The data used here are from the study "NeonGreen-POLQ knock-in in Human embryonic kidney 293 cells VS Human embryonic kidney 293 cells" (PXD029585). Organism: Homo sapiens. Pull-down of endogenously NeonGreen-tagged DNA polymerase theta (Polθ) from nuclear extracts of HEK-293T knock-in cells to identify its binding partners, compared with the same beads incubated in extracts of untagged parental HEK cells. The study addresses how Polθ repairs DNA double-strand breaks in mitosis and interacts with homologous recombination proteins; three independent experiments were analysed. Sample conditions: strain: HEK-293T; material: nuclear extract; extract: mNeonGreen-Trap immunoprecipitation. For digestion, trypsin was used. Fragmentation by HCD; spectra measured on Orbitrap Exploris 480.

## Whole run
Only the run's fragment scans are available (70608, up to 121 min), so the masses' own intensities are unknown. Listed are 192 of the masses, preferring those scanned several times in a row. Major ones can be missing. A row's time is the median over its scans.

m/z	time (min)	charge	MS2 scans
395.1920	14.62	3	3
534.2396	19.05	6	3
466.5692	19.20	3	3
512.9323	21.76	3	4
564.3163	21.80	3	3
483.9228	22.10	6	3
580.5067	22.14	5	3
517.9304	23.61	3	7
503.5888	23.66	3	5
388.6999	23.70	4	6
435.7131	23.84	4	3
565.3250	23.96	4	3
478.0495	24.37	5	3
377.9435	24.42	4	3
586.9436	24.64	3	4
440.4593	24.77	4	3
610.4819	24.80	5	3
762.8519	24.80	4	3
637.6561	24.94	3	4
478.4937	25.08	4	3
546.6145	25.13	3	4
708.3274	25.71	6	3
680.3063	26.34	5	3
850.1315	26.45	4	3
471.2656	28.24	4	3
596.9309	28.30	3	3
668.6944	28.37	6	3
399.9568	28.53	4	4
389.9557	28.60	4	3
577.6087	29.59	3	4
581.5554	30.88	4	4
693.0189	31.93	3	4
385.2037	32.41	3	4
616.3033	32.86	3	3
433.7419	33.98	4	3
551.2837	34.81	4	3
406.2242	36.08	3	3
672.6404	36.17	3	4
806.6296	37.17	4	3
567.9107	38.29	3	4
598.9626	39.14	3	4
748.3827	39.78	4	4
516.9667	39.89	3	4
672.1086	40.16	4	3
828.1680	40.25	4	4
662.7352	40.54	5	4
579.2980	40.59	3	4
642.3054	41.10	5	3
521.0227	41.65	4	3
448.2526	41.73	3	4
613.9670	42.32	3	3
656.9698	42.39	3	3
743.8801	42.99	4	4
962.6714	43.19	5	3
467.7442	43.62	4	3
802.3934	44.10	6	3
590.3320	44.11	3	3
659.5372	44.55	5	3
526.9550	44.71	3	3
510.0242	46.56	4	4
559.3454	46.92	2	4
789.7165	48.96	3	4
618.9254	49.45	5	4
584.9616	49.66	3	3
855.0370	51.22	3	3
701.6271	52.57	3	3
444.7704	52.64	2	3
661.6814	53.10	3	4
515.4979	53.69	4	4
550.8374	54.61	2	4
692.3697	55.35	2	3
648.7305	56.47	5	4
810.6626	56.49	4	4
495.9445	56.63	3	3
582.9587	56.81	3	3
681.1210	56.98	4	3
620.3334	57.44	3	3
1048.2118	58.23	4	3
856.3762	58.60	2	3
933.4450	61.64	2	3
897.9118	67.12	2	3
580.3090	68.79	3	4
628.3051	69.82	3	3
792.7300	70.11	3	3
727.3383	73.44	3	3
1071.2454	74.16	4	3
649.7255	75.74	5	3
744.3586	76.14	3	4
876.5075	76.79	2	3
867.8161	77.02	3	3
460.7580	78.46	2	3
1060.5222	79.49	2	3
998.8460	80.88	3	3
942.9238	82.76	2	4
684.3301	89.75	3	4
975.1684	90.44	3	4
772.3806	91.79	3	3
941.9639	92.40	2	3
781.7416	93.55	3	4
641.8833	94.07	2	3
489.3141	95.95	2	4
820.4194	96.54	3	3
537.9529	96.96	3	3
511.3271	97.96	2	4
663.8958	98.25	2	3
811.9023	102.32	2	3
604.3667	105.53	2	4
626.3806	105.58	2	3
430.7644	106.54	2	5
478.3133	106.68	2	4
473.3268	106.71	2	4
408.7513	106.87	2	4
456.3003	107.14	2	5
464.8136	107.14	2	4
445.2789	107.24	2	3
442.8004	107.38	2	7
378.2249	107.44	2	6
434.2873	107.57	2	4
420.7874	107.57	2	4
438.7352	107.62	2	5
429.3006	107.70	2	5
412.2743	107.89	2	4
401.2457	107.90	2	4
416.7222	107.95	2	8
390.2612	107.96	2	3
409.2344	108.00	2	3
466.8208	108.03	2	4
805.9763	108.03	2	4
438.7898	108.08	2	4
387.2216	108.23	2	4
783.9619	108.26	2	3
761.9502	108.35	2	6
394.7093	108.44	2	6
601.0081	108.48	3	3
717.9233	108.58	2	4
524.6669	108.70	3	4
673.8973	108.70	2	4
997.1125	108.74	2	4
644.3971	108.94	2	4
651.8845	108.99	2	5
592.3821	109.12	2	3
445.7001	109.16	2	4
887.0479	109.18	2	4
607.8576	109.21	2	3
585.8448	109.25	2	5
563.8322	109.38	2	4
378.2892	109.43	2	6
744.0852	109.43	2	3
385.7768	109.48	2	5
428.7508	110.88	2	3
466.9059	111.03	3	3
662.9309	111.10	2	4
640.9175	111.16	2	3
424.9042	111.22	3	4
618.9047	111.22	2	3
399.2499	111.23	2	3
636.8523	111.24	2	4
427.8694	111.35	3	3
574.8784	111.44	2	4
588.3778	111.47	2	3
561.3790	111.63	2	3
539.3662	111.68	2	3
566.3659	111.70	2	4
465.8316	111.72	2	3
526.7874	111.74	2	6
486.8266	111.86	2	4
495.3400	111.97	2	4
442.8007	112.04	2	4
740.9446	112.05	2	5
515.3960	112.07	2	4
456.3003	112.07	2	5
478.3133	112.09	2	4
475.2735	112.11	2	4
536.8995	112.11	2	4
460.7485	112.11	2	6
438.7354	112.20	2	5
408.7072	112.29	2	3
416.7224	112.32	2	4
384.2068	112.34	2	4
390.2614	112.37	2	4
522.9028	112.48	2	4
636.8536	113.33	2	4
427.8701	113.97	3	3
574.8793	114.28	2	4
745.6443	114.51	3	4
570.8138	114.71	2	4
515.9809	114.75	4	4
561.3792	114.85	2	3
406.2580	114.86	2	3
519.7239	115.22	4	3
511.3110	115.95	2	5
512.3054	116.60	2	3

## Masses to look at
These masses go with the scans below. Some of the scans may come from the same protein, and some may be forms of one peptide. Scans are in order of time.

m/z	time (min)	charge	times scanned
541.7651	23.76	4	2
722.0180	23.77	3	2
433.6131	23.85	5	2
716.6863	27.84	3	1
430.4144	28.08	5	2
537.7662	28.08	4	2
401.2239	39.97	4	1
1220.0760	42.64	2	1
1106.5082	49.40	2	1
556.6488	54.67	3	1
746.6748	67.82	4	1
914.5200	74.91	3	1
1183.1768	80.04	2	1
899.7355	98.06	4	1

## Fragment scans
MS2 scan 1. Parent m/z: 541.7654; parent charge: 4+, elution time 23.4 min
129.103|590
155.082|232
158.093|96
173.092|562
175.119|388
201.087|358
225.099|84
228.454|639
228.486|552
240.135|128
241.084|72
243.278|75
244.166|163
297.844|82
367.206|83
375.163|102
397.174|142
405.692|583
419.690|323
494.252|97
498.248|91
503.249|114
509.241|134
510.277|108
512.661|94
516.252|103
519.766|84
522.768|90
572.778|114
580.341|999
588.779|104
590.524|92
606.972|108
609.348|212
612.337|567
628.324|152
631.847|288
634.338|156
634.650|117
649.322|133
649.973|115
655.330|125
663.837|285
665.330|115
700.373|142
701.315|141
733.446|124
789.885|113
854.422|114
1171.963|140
Hits: {"AEEKENHCPTM(ox)LRPLSHR": 0.90}
Peaks accounted for: y1 +R 175.119; y5 609.348; y10++ 612.337; y11++ +C 663.837; y16+++ 655.330; b2 +AE 201.087; b6 701.315; b7++ +H 419.690; y1-NH3 158.093; y10-CH4SO++ 580.341; y11-CH4SO++ 631.847; a2 173.092

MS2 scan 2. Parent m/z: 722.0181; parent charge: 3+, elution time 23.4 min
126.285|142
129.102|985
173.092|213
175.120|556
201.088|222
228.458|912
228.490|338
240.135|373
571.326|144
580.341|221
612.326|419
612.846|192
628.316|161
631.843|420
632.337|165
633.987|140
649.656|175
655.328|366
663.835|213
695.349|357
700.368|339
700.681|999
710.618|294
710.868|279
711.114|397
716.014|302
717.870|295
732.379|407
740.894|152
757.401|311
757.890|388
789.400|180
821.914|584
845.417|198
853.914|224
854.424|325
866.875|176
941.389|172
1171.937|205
The same neutral mass as scan 1, in a different charge state and at about the same time. The peaks in common include that scan's b2, y1, y10++ and y11++.
Hits: {"AEEKENHCPTM(ox)LRPLSHR": 0.90}
Peaks accounted for: y1 +R 175.120; y10++ 612.326; y11++ +C 663.835; y12++ +H 732.379; y13++ +N 789.400; y14++ +E 853.914; b2 +AE 201.088; b8 941.389; y10-CH4SO++ 580.341; y11-CH4SO++ 631.843; y11-NH3++ 655.328; y13-CH4SO++ 757.401; y14-CH4SO++ 821.914; y14-NH3++ 845.417; a2 173.092; precursor-H2O+++ 716.014

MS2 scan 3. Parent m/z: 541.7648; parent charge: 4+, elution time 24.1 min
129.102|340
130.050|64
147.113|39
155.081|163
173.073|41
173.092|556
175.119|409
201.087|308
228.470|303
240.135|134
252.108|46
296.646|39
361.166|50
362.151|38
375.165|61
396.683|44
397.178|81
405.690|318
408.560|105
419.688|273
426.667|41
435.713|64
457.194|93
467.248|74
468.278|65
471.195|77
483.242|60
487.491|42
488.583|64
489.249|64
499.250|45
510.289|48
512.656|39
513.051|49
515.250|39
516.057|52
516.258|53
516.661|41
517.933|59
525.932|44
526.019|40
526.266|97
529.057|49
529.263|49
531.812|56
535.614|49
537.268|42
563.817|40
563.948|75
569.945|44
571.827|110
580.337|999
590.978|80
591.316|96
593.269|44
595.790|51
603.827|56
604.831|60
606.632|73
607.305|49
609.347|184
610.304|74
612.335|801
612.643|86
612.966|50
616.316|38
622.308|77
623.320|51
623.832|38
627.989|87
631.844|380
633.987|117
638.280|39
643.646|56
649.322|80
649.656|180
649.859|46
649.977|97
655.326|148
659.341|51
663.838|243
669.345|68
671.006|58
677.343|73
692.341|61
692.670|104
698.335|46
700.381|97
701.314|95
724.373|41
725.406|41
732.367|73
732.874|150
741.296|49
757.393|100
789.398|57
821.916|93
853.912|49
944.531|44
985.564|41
The same neutral mass as scan 2, in a different charge state. The peaks in common include scan 2's b2, y1, y10++, y11++, y12++, y13++ and y14++.
Hits: {"AEEKENHCPTM(ox)LRPLSHR": 0.99}
Peaks accounted for: y1 +R 175.119; y5 609.347; y9++ 563.817; y10++ +P 612.335; y10+++ 408.560; y11++ +C 663.838; y12++ +H 732.367; y12+++ 488.583; y13++ +N 789.398; y14++ +E 853.912; y16+++ +EK 655.326; y17+++ +E 698.335; b2 +AE 201.087; b6 701.314; b7++ +H 419.688; b8++ +C 471.195; y9-CH4SO++ 531.812; y10-CH4SO++ 580.337; y10-NH3++ 603.827; y11-CH4SO++ 631.844; y13-CH4SO++ 757.393; y14-CH4SO++ 821.916; a2 173.092; precursor-H2O++++ 537.268

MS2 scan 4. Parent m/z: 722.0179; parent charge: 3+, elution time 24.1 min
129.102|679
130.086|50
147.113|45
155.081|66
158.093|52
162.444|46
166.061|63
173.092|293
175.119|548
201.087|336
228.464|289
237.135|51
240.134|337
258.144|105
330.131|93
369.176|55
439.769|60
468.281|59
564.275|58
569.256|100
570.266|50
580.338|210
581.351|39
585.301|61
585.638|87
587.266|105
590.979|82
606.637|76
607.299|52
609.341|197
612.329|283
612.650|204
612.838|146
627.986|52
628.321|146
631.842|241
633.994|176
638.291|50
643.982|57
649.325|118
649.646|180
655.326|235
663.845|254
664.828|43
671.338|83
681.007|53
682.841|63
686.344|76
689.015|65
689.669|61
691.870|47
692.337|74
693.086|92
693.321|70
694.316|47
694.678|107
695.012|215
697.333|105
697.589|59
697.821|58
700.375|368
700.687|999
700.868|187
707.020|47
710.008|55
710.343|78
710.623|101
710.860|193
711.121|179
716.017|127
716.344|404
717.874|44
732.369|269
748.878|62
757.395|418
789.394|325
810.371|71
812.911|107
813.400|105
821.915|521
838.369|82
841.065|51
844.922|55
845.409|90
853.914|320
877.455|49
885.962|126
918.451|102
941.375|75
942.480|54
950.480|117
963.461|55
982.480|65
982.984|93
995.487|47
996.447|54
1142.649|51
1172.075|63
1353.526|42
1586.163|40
The same precursor as scan 2. Recurring here: that scan's b2, b8, y1, y10++, y11++, y12++, y13++ and y14++.
Hits: {"AEEKENHCPTM(ox)LRPLSHR": 0.99}
Peaks accounted for: y1 +R 175.119; y5 609.341; y7++ +LR 439.769; y10++ +PTM(ox) 612.329; y11++ +C 663.845; y12++ +H 732.369; y13++ +N 789.394; y14++ +E 853.914; y16++ +EK 982.480; b2 +AE 201.087; b3 +E 330.131; b5 +KE 587.266; b7 +NH 838.369; b8 +C 941.375; y1-NH3 158.093; y10-CH4SO++ 580.338; y11-CH4SO++ 631.842; y11-NH3++ 655.326; y12-CH4SO++ 700.375; y13-CH4SO++ 757.395; y14-CH4SO++ 821.915; y14-NH3++ 845.409; y16-CH4SO++ 950.480; b5-H2O 569.256; a2 173.092; a7 810.371; precursor-CH4SO+++ 700.687; precursor-H2O+++ 716.017; precursor-NH3+++ 716.344; y16++ isotope 982.984

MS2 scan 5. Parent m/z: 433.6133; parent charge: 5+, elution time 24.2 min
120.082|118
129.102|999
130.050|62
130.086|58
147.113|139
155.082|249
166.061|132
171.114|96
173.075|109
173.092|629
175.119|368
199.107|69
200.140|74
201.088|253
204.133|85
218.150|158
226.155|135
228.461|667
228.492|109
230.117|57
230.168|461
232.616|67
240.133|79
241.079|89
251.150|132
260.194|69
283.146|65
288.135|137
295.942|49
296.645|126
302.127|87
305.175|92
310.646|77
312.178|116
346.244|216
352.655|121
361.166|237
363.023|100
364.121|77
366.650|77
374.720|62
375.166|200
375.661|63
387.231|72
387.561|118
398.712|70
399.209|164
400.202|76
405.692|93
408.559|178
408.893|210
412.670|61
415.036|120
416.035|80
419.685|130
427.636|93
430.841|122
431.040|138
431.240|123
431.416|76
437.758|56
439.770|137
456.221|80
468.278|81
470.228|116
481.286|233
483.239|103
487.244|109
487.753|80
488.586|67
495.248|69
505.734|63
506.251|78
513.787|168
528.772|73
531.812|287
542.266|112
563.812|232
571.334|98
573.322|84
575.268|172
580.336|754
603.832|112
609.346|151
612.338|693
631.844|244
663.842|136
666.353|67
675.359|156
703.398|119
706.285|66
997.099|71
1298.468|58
The same neutral mass as scan 3, in a different charge state and at about the same time. Recurring here: that scan's b7++, y1, y5, y9++, y10++, y10+++, y11++ and y12+++.
Hits: {"AEEKENHCPTM(ox)LRPLSHR": 0.99}
Peaks accounted for: y1 +R 175.119; y2 +H 312.178; y3 +S 399.209; y5 +PL 609.346; y5++ 305.175; y7++ +LR 439.770; y9++ +TM(ox) 563.812; y10++ +P 612.338; y10+++ 408.559; y11++ +C 663.842; y12+++ +H 488.586; b2 +AE 201.088; b7++ 419.685; y6-NH3++ 374.720; y9-CH4SO++ 531.812; y10-CH4SO++ 580.336; y10-NH3++ 603.832; y11-CH4SO++ 631.844; a2 173.092; y10+++ isotope 408.893

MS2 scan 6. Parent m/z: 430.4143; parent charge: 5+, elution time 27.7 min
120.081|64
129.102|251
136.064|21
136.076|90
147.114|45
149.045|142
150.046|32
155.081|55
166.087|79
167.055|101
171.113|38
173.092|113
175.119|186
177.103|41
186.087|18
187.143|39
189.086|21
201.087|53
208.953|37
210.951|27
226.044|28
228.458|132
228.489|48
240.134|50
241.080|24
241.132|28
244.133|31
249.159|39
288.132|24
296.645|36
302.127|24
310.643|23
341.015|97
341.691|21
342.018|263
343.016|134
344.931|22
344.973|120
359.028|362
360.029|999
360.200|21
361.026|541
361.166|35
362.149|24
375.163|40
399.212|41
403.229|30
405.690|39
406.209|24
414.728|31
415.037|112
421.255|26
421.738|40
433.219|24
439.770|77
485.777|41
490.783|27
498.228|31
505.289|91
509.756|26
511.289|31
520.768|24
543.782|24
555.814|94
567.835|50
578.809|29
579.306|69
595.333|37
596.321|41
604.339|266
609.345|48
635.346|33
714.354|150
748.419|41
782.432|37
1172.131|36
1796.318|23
Against scan 3, this peptide measures about 15.99 Da lighter. Shared peaks include that scan's b2, y1 and y5. Moved by the same mass, divided by the ion's charge: that scan's y9++ to 555.814, y10++ to 604.339, y10+++ to 403.229.
Hits: {"AEEKENHCPTMLRPLSHR": 0.90}
Peaks accounted for: y1 +R 175.119; y3 +SH 399.212; y5 +PL 609.345; y7++ +LR 439.770; y8++ +M 505.289; y9++ +T 555.814; y10++ +P 604.339; y10+++ 403.229; b2 +AE 201.087; y6-NH3 748.419; y10-H2O++ 595.333; a2 173.092

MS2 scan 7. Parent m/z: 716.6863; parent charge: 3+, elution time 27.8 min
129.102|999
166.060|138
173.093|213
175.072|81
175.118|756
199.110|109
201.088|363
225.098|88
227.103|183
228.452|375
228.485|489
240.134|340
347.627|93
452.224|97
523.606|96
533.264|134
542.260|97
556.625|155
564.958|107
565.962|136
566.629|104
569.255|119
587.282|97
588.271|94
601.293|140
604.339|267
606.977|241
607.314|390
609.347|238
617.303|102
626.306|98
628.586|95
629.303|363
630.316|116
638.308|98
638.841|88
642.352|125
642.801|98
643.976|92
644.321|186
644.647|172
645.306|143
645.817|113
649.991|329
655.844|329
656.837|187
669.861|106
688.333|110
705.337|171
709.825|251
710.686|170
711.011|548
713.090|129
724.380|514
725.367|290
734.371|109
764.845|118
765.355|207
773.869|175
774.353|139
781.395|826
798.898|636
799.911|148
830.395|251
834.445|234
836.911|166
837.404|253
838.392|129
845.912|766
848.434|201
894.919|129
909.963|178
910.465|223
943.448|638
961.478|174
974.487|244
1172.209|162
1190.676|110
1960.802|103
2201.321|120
The same neutral mass as scan 6, in a different charge state and at about the same time. The peaks in common include that scan's b2, y1, y5 and y10++.
Hits: {"AEEKENHCPTMLRPLSHR": 0.99}
Peaks accounted for: y1 +R 175.118; y5 609.347; y10++ 604.339; y11++ +C 655.844; y12++ +H 724.380; y13++ +N 781.395; y14++ +E 845.912; y15++ +K 909.963; y15+++ 606.977; y16++ +E 974.487; y16+++ 649.991; b2 +AE 201.088; y14-H2O++ 836.911; y14-NH3++ 837.404; b5-H2O 569.255; a2 173.093; precursor-H2O+++ 710.686; precursor-NH3+++ 711.011; y15+++ isotope 607.314; y15++ isotope 910.465

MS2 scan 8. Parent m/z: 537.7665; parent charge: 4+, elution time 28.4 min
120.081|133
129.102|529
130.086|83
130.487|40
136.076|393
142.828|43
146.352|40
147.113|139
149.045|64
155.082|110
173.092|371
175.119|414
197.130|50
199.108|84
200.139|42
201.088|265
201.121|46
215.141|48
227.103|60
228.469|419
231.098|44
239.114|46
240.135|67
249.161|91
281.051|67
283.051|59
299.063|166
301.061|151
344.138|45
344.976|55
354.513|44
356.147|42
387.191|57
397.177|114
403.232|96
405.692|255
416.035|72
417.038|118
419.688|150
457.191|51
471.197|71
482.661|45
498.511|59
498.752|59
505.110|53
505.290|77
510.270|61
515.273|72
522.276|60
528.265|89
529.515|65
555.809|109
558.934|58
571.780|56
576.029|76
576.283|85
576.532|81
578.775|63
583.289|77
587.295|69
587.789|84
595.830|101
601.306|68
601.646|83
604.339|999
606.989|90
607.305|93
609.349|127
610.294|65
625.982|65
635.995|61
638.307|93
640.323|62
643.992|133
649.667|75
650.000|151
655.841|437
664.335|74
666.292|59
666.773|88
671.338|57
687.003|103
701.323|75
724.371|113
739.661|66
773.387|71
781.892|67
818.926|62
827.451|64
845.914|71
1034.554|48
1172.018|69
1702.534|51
The same neutral mass as scan 7, at another charge. The peaks in common include that scan's y1, y5, y10++, y11++, y12++, y14++, y15+++ and y16+++.
Hits: {"AEEKENHCPTMLRPLSHR": 0.99}
Peaks accounted for: y1 +R 175.119; y5 609.349; y8++ +MLR 505.290; y9++ +T 555.809; y10++ +P 604.339; y10+++ 403.232; y11++ +C 655.841; y12++ +H 724.371; y14++ +EN 845.914; y15+++ +K 606.989; y16+++ +E 650.000; b2 +AE 201.088; b6 701.323; b7++ +H 419.688; b8++ +C 471.197; y10-NH3++ 595.830; a2 173.092; internal EEK 387.191

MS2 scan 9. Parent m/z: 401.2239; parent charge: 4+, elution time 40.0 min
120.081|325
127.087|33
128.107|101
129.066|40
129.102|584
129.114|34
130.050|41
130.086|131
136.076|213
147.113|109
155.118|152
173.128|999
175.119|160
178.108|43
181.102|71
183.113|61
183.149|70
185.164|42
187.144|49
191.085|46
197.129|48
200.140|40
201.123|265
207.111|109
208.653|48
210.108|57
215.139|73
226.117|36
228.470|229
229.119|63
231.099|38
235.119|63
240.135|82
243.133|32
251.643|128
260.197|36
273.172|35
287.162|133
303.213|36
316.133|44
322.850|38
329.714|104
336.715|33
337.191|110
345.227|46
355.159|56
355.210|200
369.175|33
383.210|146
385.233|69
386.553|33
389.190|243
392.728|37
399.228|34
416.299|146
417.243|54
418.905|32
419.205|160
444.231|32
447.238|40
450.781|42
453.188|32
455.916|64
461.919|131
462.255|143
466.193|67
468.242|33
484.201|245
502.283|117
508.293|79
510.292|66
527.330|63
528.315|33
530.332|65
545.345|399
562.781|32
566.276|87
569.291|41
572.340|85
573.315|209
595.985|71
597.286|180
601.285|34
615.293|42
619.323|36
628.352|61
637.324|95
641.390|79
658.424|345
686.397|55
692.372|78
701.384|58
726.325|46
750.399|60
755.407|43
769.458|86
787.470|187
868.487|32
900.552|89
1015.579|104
Hits: {"TVEEKDLEIERLK": 0.99}
Peaks accounted for: y1 +K 147.113; y2 +L 260.197; y3 +R 416.299; y3++ 208.653; y4 +E 545.345; y4++ 273.172; y5 +I 658.424; y5++ 329.714; y6 +E 787.470; y7 +L 900.552; y7++ 450.781; y8 +D 1015.579; y8++ 508.293; y9++ +K 572.340; y11++ +EE 701.384; b2 +TV 201.123; y1-H2O 129.102; y1-NH3 130.086; y3-NH3++ 200.140; y4-H2O 527.330; y4-NH3 528.315; y5-NH3 641.390; y6-H2O 769.458; y6-H2O++ 385.233; y10-NH3++ 628.352; y11-H2O++ 692.372; b2-H2O 183.113; b5-H2O 569.291; a2 173.128; imm R 129.114

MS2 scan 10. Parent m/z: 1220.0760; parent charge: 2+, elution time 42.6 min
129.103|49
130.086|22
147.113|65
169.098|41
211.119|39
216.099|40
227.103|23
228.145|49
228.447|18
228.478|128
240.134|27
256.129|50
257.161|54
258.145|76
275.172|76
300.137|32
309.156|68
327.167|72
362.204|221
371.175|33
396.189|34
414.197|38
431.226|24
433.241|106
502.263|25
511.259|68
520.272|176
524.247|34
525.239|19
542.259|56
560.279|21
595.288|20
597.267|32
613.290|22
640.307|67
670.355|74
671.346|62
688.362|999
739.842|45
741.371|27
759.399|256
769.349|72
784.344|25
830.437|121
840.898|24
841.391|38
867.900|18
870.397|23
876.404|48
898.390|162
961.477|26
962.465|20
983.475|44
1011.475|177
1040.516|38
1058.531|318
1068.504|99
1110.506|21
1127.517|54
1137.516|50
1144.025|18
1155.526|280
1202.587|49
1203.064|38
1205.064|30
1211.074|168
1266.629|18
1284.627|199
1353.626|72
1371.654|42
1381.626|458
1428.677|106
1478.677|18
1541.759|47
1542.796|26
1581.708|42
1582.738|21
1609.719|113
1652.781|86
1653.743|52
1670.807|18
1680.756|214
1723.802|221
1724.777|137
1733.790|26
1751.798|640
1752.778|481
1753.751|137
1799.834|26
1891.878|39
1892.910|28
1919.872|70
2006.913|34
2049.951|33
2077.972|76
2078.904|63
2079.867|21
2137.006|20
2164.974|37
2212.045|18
Hits: {"ARGPEEEEIGSPEPMAAPASASQK": 0.99}
Peaks accounted for: y1 +K 147.113; y2 +Q 275.172; y3 +S 362.204; y4 +A 433.241; y5 +S 520.272; y7 +PA 688.362; y8 +A 759.399; y9 +A 830.437; y10 +M 961.477; y11 +P 1058.531; y13 +PE 1284.627; y14 +S 1371.654; y15 +G 1428.677; y16 +I 1541.759; y17 +E 1670.807; y18 +E 1799.834; b2 +AR 228.145; b5 +GPE 511.259; b6 +E 640.307; b7 +E 769.349; b8 +E 898.390; b9 +I 1011.475; b10 +G 1068.504; b11 +S 1155.526; b13 +PE 1381.626; b14 +P 1478.677; b14++ 739.842; b15 +M 1609.719; b16 +A 1680.756; b17 +A 1751.798; b17++ 876.404; b19 +PA 1919.872; b20 +S 2006.913; b22 +AS 2164.974; y1-H2O 129.103; y1-NH3 130.086; y2-H2O 257.161; y2-NH3 258.145; y5-H2O 502.263; y7-H2O 670.355; y11-H2O 1040.516; b2-NH3 211.119; b11-H2O 1137.516; b17-H2O 1733.790; a8 870.397; a9 983.475; a13 1353.626; a17 1723.802; a19 1891.878; precursor-H2O++ 1211.074; internal AP 169.098; internal SQ 216.099; internal PE 227.103; internal AAP 240.134; internal PAS 256.129; internal PMA 300.137; internal APAS 327.167; internal PMAA 371.175; internal PASAS 414.197; internal PASASQ 542.259; internal PEPMAA 597.267

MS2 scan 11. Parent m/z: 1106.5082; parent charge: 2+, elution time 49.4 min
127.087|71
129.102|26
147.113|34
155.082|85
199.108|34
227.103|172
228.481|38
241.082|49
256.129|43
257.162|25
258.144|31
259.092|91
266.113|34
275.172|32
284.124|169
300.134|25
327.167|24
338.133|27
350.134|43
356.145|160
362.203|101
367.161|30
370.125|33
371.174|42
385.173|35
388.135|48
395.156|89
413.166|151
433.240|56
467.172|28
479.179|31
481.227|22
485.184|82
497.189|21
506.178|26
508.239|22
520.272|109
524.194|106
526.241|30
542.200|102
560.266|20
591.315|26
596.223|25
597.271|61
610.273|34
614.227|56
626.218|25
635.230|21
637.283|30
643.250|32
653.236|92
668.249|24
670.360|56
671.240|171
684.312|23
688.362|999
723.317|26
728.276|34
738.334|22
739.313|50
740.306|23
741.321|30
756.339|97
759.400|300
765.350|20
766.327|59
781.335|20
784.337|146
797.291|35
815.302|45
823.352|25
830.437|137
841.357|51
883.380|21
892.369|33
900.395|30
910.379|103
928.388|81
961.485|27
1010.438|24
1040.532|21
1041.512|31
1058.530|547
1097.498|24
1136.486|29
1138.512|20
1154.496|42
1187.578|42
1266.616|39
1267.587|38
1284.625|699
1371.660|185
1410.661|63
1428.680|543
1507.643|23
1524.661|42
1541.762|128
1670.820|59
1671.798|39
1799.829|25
Compared with scan 10, the neutral mass is about 227.14 Da lighter. Recurring here: that scan's y9, y10, y11, y13, y14, y15, y16 and y17. Shifted by that mass: that scan's b5 to 284.124 (b3 here), b6 to 413.166 (b4 here), b9 to 784.337 (b7 here), b10 to 841.357 (b8 here), b11 to 928.388 (b9 here).
Hits: {"GPEEEEIGSPEPMAAPASASQK": 0.99}
Peaks accounted for: y1 +K 147.113; y2 +Q 275.172; y3 +S 362.203; y4 +A 433.240; y5 +S 520.272; y6 +A 591.315; y7 +P 688.362; y8 +A 759.400; y9 +A 830.437; y10 +M 961.485; y11 +P 1058.530; y12 +E 1187.578; y13 +P 1284.625; y14 +S 1371.660; y15 +G 1428.680; y16 +I 1541.762; y17 +E 1670.820; b2 +GP 155.082; b3 +E 284.124; b4 +E 413.166; b7 +EEI 784.337; b8 +G 841.357; b9 +S 928.388; b11 +PE 1154.496; b15 1524.661; y1-H2O 129.102; y2-H2O 257.162; y2-NH3 258.144; y11-NH3 1041.512; y13-H2O 1266.616; y13-NH3 1267.587; y15-H2O 1410.661; b3-H2O 266.113; b4-H2O 395.156; b5-H2O 524.194; b6-H2O 653.236; b7-H2O 766.327; b8-H2O 823.352; b9-H2O 910.379; a2 127.087; a3 256.129; a4 385.173; a7 756.339; a9 900.395; precursor-H2O++ 1097.498; internal PE-CO 199.108; internal PE 227.103; internal EE-H2O 241.082; internal EE 259.092; internal APAS 327.167; internal PEE-H2O 338.133; internal PEE 356.145; internal EEE-H2O 370.125; internal PMAA 371.174; internal EEE 388.135; internal PEPMAA 597.271; internal PEEEE 614.227

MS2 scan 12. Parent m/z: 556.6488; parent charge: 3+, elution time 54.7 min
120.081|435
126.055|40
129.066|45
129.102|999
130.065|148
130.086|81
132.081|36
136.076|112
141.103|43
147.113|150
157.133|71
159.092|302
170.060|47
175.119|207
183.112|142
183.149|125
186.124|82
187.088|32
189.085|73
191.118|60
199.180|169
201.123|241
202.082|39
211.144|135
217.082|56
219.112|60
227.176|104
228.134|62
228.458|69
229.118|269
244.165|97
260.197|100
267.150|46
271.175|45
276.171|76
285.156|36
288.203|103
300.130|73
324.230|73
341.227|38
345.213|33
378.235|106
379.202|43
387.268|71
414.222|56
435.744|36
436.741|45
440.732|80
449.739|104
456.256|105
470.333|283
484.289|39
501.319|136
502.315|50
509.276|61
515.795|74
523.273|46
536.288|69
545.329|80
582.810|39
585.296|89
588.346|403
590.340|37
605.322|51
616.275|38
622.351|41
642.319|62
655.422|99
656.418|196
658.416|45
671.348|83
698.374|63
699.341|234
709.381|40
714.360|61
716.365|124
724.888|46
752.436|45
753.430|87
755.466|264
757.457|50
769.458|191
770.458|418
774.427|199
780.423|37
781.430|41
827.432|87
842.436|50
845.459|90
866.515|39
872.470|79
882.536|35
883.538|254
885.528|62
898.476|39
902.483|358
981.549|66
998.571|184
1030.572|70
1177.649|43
Hits: {"LLASQGSQGAPLLSTPK": 0.90}
Peaks accounted for: y1 +K 147.113; y2 +P 244.165; y3 +T 345.213; y5 +LS 545.329; y6 +L 658.416; y7 +P 755.466; y7++ 378.235; b2 +LL 227.176; b9 842.436; y1-H2O 129.102; y1-NH3 130.086; a2 199.180

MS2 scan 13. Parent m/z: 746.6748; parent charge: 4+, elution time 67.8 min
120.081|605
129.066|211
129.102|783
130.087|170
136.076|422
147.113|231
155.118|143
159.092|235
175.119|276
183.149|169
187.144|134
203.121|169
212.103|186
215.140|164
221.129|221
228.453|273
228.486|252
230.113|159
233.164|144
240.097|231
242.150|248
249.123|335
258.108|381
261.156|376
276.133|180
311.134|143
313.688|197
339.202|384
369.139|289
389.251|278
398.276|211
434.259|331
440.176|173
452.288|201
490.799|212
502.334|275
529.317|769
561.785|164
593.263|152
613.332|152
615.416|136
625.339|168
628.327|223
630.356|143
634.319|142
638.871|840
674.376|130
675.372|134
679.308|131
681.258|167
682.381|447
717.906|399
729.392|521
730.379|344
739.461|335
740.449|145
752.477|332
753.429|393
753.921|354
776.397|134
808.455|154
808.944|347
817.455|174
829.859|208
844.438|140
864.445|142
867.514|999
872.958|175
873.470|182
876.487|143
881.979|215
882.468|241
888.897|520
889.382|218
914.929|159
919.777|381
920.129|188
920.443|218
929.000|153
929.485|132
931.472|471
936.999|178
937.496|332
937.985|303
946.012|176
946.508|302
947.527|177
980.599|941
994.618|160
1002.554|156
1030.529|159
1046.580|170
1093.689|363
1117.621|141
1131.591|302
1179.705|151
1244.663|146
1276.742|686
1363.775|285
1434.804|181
Hits: {"KAVVMPLQLIQEQAASPNAEIHILKNK": 0.99}
Peaks accounted for: y1 +K 147.113; y2 +N 261.156; y3 +K 389.251; y4 +L 502.334; y5 +I 615.416; y6 +H 752.477; y8 +EI 994.618; y10 +NA 1179.705; y11 +P 1276.742; y11++ 638.871; y12 +S 1363.775; y12++ 682.381; y13 +A 1434.804; y13++ 717.906; y14++ +A 753.429; y15++ +Q 817.455; y16++ +E 881.979; y17++ +Q 946.012; y18++ +I 1002.554; b4 398.276; b5 +M 529.317; b6++ +P 313.688; b7 +L 739.461; b8 +Q 867.514; b8++ 434.259; b9 +L 980.599; b9++ 490.799; b10 +I 1093.689; y1-H2O 129.102; y1-NH3 130.087; y11-NH3++ 630.356; y15-H2O++ 808.455; y15-NH3++ 808.944; y16-H2O++ 872.958; y16-NH3++ 873.470; y17-H2O++ 936.999; y17-NH3++ 937.496; internal PN 212.103; internal AAS 230.113; internal QE-H2O 240.097; internal LQ 242.150; internal QE 258.108; internal PLQ 339.202; internal PLQL 452.288; y17++ isotope 946.508

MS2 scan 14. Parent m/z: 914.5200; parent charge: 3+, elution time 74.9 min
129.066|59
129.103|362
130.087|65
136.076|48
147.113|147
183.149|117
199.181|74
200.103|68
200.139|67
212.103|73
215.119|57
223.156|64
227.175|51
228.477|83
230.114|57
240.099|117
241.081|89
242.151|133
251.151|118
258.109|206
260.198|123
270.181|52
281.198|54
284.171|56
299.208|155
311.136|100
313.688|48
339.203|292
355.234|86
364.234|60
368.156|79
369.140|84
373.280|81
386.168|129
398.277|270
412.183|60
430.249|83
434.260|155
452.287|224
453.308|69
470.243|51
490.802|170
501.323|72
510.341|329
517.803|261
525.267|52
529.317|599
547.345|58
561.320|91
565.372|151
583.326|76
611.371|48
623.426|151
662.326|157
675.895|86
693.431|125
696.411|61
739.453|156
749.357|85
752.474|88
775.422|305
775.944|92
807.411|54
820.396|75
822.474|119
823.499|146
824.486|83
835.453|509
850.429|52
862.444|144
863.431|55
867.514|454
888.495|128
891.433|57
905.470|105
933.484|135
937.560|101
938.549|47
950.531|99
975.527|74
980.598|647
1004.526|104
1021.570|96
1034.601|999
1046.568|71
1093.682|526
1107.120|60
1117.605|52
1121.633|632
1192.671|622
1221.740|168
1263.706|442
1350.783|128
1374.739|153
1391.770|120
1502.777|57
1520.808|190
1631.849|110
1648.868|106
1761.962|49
Relative to scan 13, this peptide measures about 242.13 Da lighter. Recurring here: scan 13's b6++, b7, b8, b8++, b9, b9++, b10 and y1. Shifted by that mass: that scan's y4 to 260.198 (y2 here), y5 to 373.280 (y3 here), y6 to 510.341 (y4 here), y8 to 752.474 (y6 here), y11 to 1034.601 (y9 here).
Hits: {"KAVVMPLQLIQEQAASPNAEIHILK": 0.99}
Peaks accounted for: y1 +K 147.113; y2 +L 260.198; y3 +I 373.280; y4 +H 510.341; y5 +I 623.426; y6 +E 752.474; y7 +A 823.499; y9 +PN 1034.601; y9++ 517.803; y10 +S 1121.633; y10++ 561.320; y11 +A 1192.671; y12 +A 1263.706; y13 +Q 1391.770; y14 +E 1520.808; y15 +Q 1648.868; y16 +I 1761.962; y20++ 1107.120; b2 +KA 200.139; b3 +V 299.208; b4 +V 398.277; b5 +M 529.317; b6++ +P 313.688; b7 +L 739.453; b8 +Q 867.514; b8++ 434.260; b9 +L 980.598; b9++ 490.802; b10 +I 1093.682; b10++ 547.345; b11 +Q 1221.740; b11++ 611.371; b12 +E 1350.783; b12++ 675.895; y1-H2O 129.103; y1-NH3 130.087; y13-NH3 1374.739; y15-NH3 1631.849; b3-H2O 281.198; a5 501.323; internal LI-CO 199.181; internal QA 200.103; internal PN 212.103; internal IH-CO 223.156; internal LI 227.175; internal AAS 230.114; internal QE-H2O 240.099; internal LQ 242.151; internal IH 251.151; internal QE 258.109; internal AVV 270.181; internal PLQ 339.203; internal LQL 355.234; internal IHI 364.234; internal QEQ-H2O 368.156; internal QEQ 386.168; internal PNAE 412.183; internal PLQL 452.287; internal MPLQ 470.243; internal PNAEI 525.267; internal PLQLI 565.372; internal PNAEIH 662.326; internal PLQLIQ 693.431

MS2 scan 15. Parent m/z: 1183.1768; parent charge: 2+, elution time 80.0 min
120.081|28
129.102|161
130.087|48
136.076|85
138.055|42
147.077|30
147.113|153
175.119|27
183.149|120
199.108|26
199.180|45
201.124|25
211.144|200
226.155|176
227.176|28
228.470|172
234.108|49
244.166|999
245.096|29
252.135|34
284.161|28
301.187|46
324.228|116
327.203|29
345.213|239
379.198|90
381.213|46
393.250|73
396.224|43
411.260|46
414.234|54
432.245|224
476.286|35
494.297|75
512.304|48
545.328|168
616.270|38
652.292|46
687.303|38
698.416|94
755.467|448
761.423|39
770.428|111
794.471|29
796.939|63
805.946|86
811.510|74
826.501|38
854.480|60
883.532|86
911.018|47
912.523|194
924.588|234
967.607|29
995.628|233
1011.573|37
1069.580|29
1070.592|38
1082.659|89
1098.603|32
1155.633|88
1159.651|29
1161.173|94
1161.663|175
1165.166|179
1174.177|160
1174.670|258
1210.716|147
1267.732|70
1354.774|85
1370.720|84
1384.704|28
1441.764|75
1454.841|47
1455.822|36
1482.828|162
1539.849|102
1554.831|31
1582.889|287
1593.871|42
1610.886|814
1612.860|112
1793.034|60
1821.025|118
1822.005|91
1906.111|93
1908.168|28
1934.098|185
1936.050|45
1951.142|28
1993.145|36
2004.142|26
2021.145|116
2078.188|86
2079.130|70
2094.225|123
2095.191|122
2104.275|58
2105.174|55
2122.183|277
Against scan 12, this peptide measures about 697.41 Da heavier. The peaks in common include scan 12's b2, y1, y2, y3, y5 and y7. Moved by the same mass: that scan's b9 to 1539.849 (b15 here).
Hits: {"LLSLDRLLASQGSQGAPLLSTPK": 0.99}
Peaks accounted for: y1 +K 147.113; y2 +P 244.166; y3 +T 345.213; y4 +S 432.245; y5 +L 545.328; y7 +PL 755.467; y8 +A 826.501; y9 +G 883.532; y10 +Q 1011.573; y11 +S 1098.603; y12 +G 1155.633; y14 +SQ 1370.720; y15 +A 1441.764; y16 +L 1554.831; y18++ +RL 912.523; b2 +LL 227.176; b6 698.416; b7 +L 811.510; b8 +L 924.588; b9 +A 995.628; b10 +S 1082.659; b11 +Q 1210.716; b12 +G 1267.732; b13 +S 1354.774; b14 +Q 1482.828; b15 +G 1539.849; b15++ 770.428; b16 +A 1610.886; b16++ 805.946; b17++ +P 854.480; b18 +L 1821.025; b18++ 911.018; b19 +L 1934.098; b20 +S 2021.145; b21 +T 2122.183; y1-H2O 129.102; y1-NH3 130.087; y2-H2O 226.155; y3-H2O 327.203; y4-H2O 414.234; b7-NH3 794.471; b15-H2O++ 761.423; b16-NH3 1593.871; b16-H2O++ 796.939; b21-NH3 2105.174; a2 199.180; a14 1454.841; a16 1582.889; a18 1793.034; a19 1906.111; a20 1993.145; precursor-H2O++ 1174.177; precursor-NH3++ 1174.670; internal PL-CO 183.149; internal TP 199.108; internal LS 201.124; internal PL 211.144; internal PLL 324.228; internal PLLS 411.260

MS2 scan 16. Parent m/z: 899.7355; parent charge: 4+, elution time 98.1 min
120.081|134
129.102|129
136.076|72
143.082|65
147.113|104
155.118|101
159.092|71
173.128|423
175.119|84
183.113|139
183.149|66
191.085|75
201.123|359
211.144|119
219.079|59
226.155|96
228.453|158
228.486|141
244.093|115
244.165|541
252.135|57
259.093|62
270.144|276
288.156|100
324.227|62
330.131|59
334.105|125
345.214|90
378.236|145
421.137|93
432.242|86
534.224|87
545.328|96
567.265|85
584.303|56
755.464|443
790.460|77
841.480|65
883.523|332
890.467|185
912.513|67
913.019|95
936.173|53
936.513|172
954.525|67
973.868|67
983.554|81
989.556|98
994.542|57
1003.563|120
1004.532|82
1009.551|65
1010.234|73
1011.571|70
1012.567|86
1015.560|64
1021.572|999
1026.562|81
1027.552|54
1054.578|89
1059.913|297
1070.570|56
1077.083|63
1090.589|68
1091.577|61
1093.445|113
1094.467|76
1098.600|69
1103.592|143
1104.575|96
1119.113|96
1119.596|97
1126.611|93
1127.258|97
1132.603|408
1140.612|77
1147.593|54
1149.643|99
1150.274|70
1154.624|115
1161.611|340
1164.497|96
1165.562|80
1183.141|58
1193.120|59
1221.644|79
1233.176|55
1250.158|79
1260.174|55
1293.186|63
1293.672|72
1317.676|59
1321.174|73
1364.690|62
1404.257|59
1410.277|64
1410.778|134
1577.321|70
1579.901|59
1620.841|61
Relative to scan 15, the neutral mass is about 1230.57 Da heavier. Recurring here: scan 15's y3, y4, y5, y7, y9, y10, y11 and y18++.
Hits: {"LSSMDPAMLERLLSLDRLLASQGSQGAPLLSTPK": 0.90}
Peaks accounted for: y1 +K 147.113; y2 +P 244.165; y3 +T 345.214; y4 +S 432.242; y5 +L 545.328; y7 +PL 755.464; y7++ 378.236; y9 +GA 883.523; y10 +Q 1011.571; y11 +S 1098.600; y18++ 912.513; y20++ +LD 1026.562; y29+++ 1021.572; y30+++ +D 1059.913; y31+++ +M 1103.592; y32+++ +S 1132.603; y33+++ +S 1161.611; b2 +LS 201.123; b3 +S 288.156; b5 +MD 534.224; b24++ 1293.186; y1-H2O 129.102; y2-H2O 226.155; y10-NH3 994.542; b2-H2O 183.113; b3-H2O 270.144; a2 173.128; internal PL-CO 183.149; internal SM-CO 191.085; internal PL 211.144; internal SM 219.079; internal PLL 324.227; internal SMD 334.105; internal SSMD 421.137; y18++ isotope 913.019; y10 isotope 1012.567

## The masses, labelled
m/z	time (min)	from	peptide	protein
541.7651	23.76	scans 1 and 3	AEEKENHCPTM(ox)LRPLSHR	KIF22
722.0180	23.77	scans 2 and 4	AEEKENHCPTM(ox)LRPLSHR	KIF22
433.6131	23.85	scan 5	AEEKENHCPTM(ox)LRPLSHR	KIF22
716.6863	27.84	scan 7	AEEKENHCPTMLRPLSHR	KIF22
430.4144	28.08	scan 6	AEEKENHCPTMLRPLSHR	KIF22
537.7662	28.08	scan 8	AEEKENHCPTMLRPLSHR	KIF22
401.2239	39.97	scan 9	TVEEKDLEIERLK	KIF22
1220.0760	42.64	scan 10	ARGPEEEEIGSPEPMAAPASASQK	KIF22
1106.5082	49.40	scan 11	GPEEEEIGSPEPMAAPASASQK	KIF22
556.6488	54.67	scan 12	LLASQGSQGAPLLSTPK	KIF22
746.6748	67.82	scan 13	KAVVMPLQLIQEQAASPNAEIHILKNK	KIF22
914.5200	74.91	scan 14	KAVVMPLQLIQEQAASPNAEIHILK	KIF22
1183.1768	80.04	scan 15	LLSLDRLLASQGSQGAPLLSTPK	KIF22
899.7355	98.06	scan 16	LSSMDPAMLERLLSLDRLLASQGSQGAPLLSTPK	KIF22

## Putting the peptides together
- Scans 1, 2, 3, 4, 5, 6, 7, 8, 9, 10, 11, 12, 13, 14, 15 and 16: 9 peptides of Kinesin-like protein KIF22 (KIF22, Q14807). These scans cover residues 402-425, 432-465, 474-486, 501-518 and 528-554 of its 665 residues.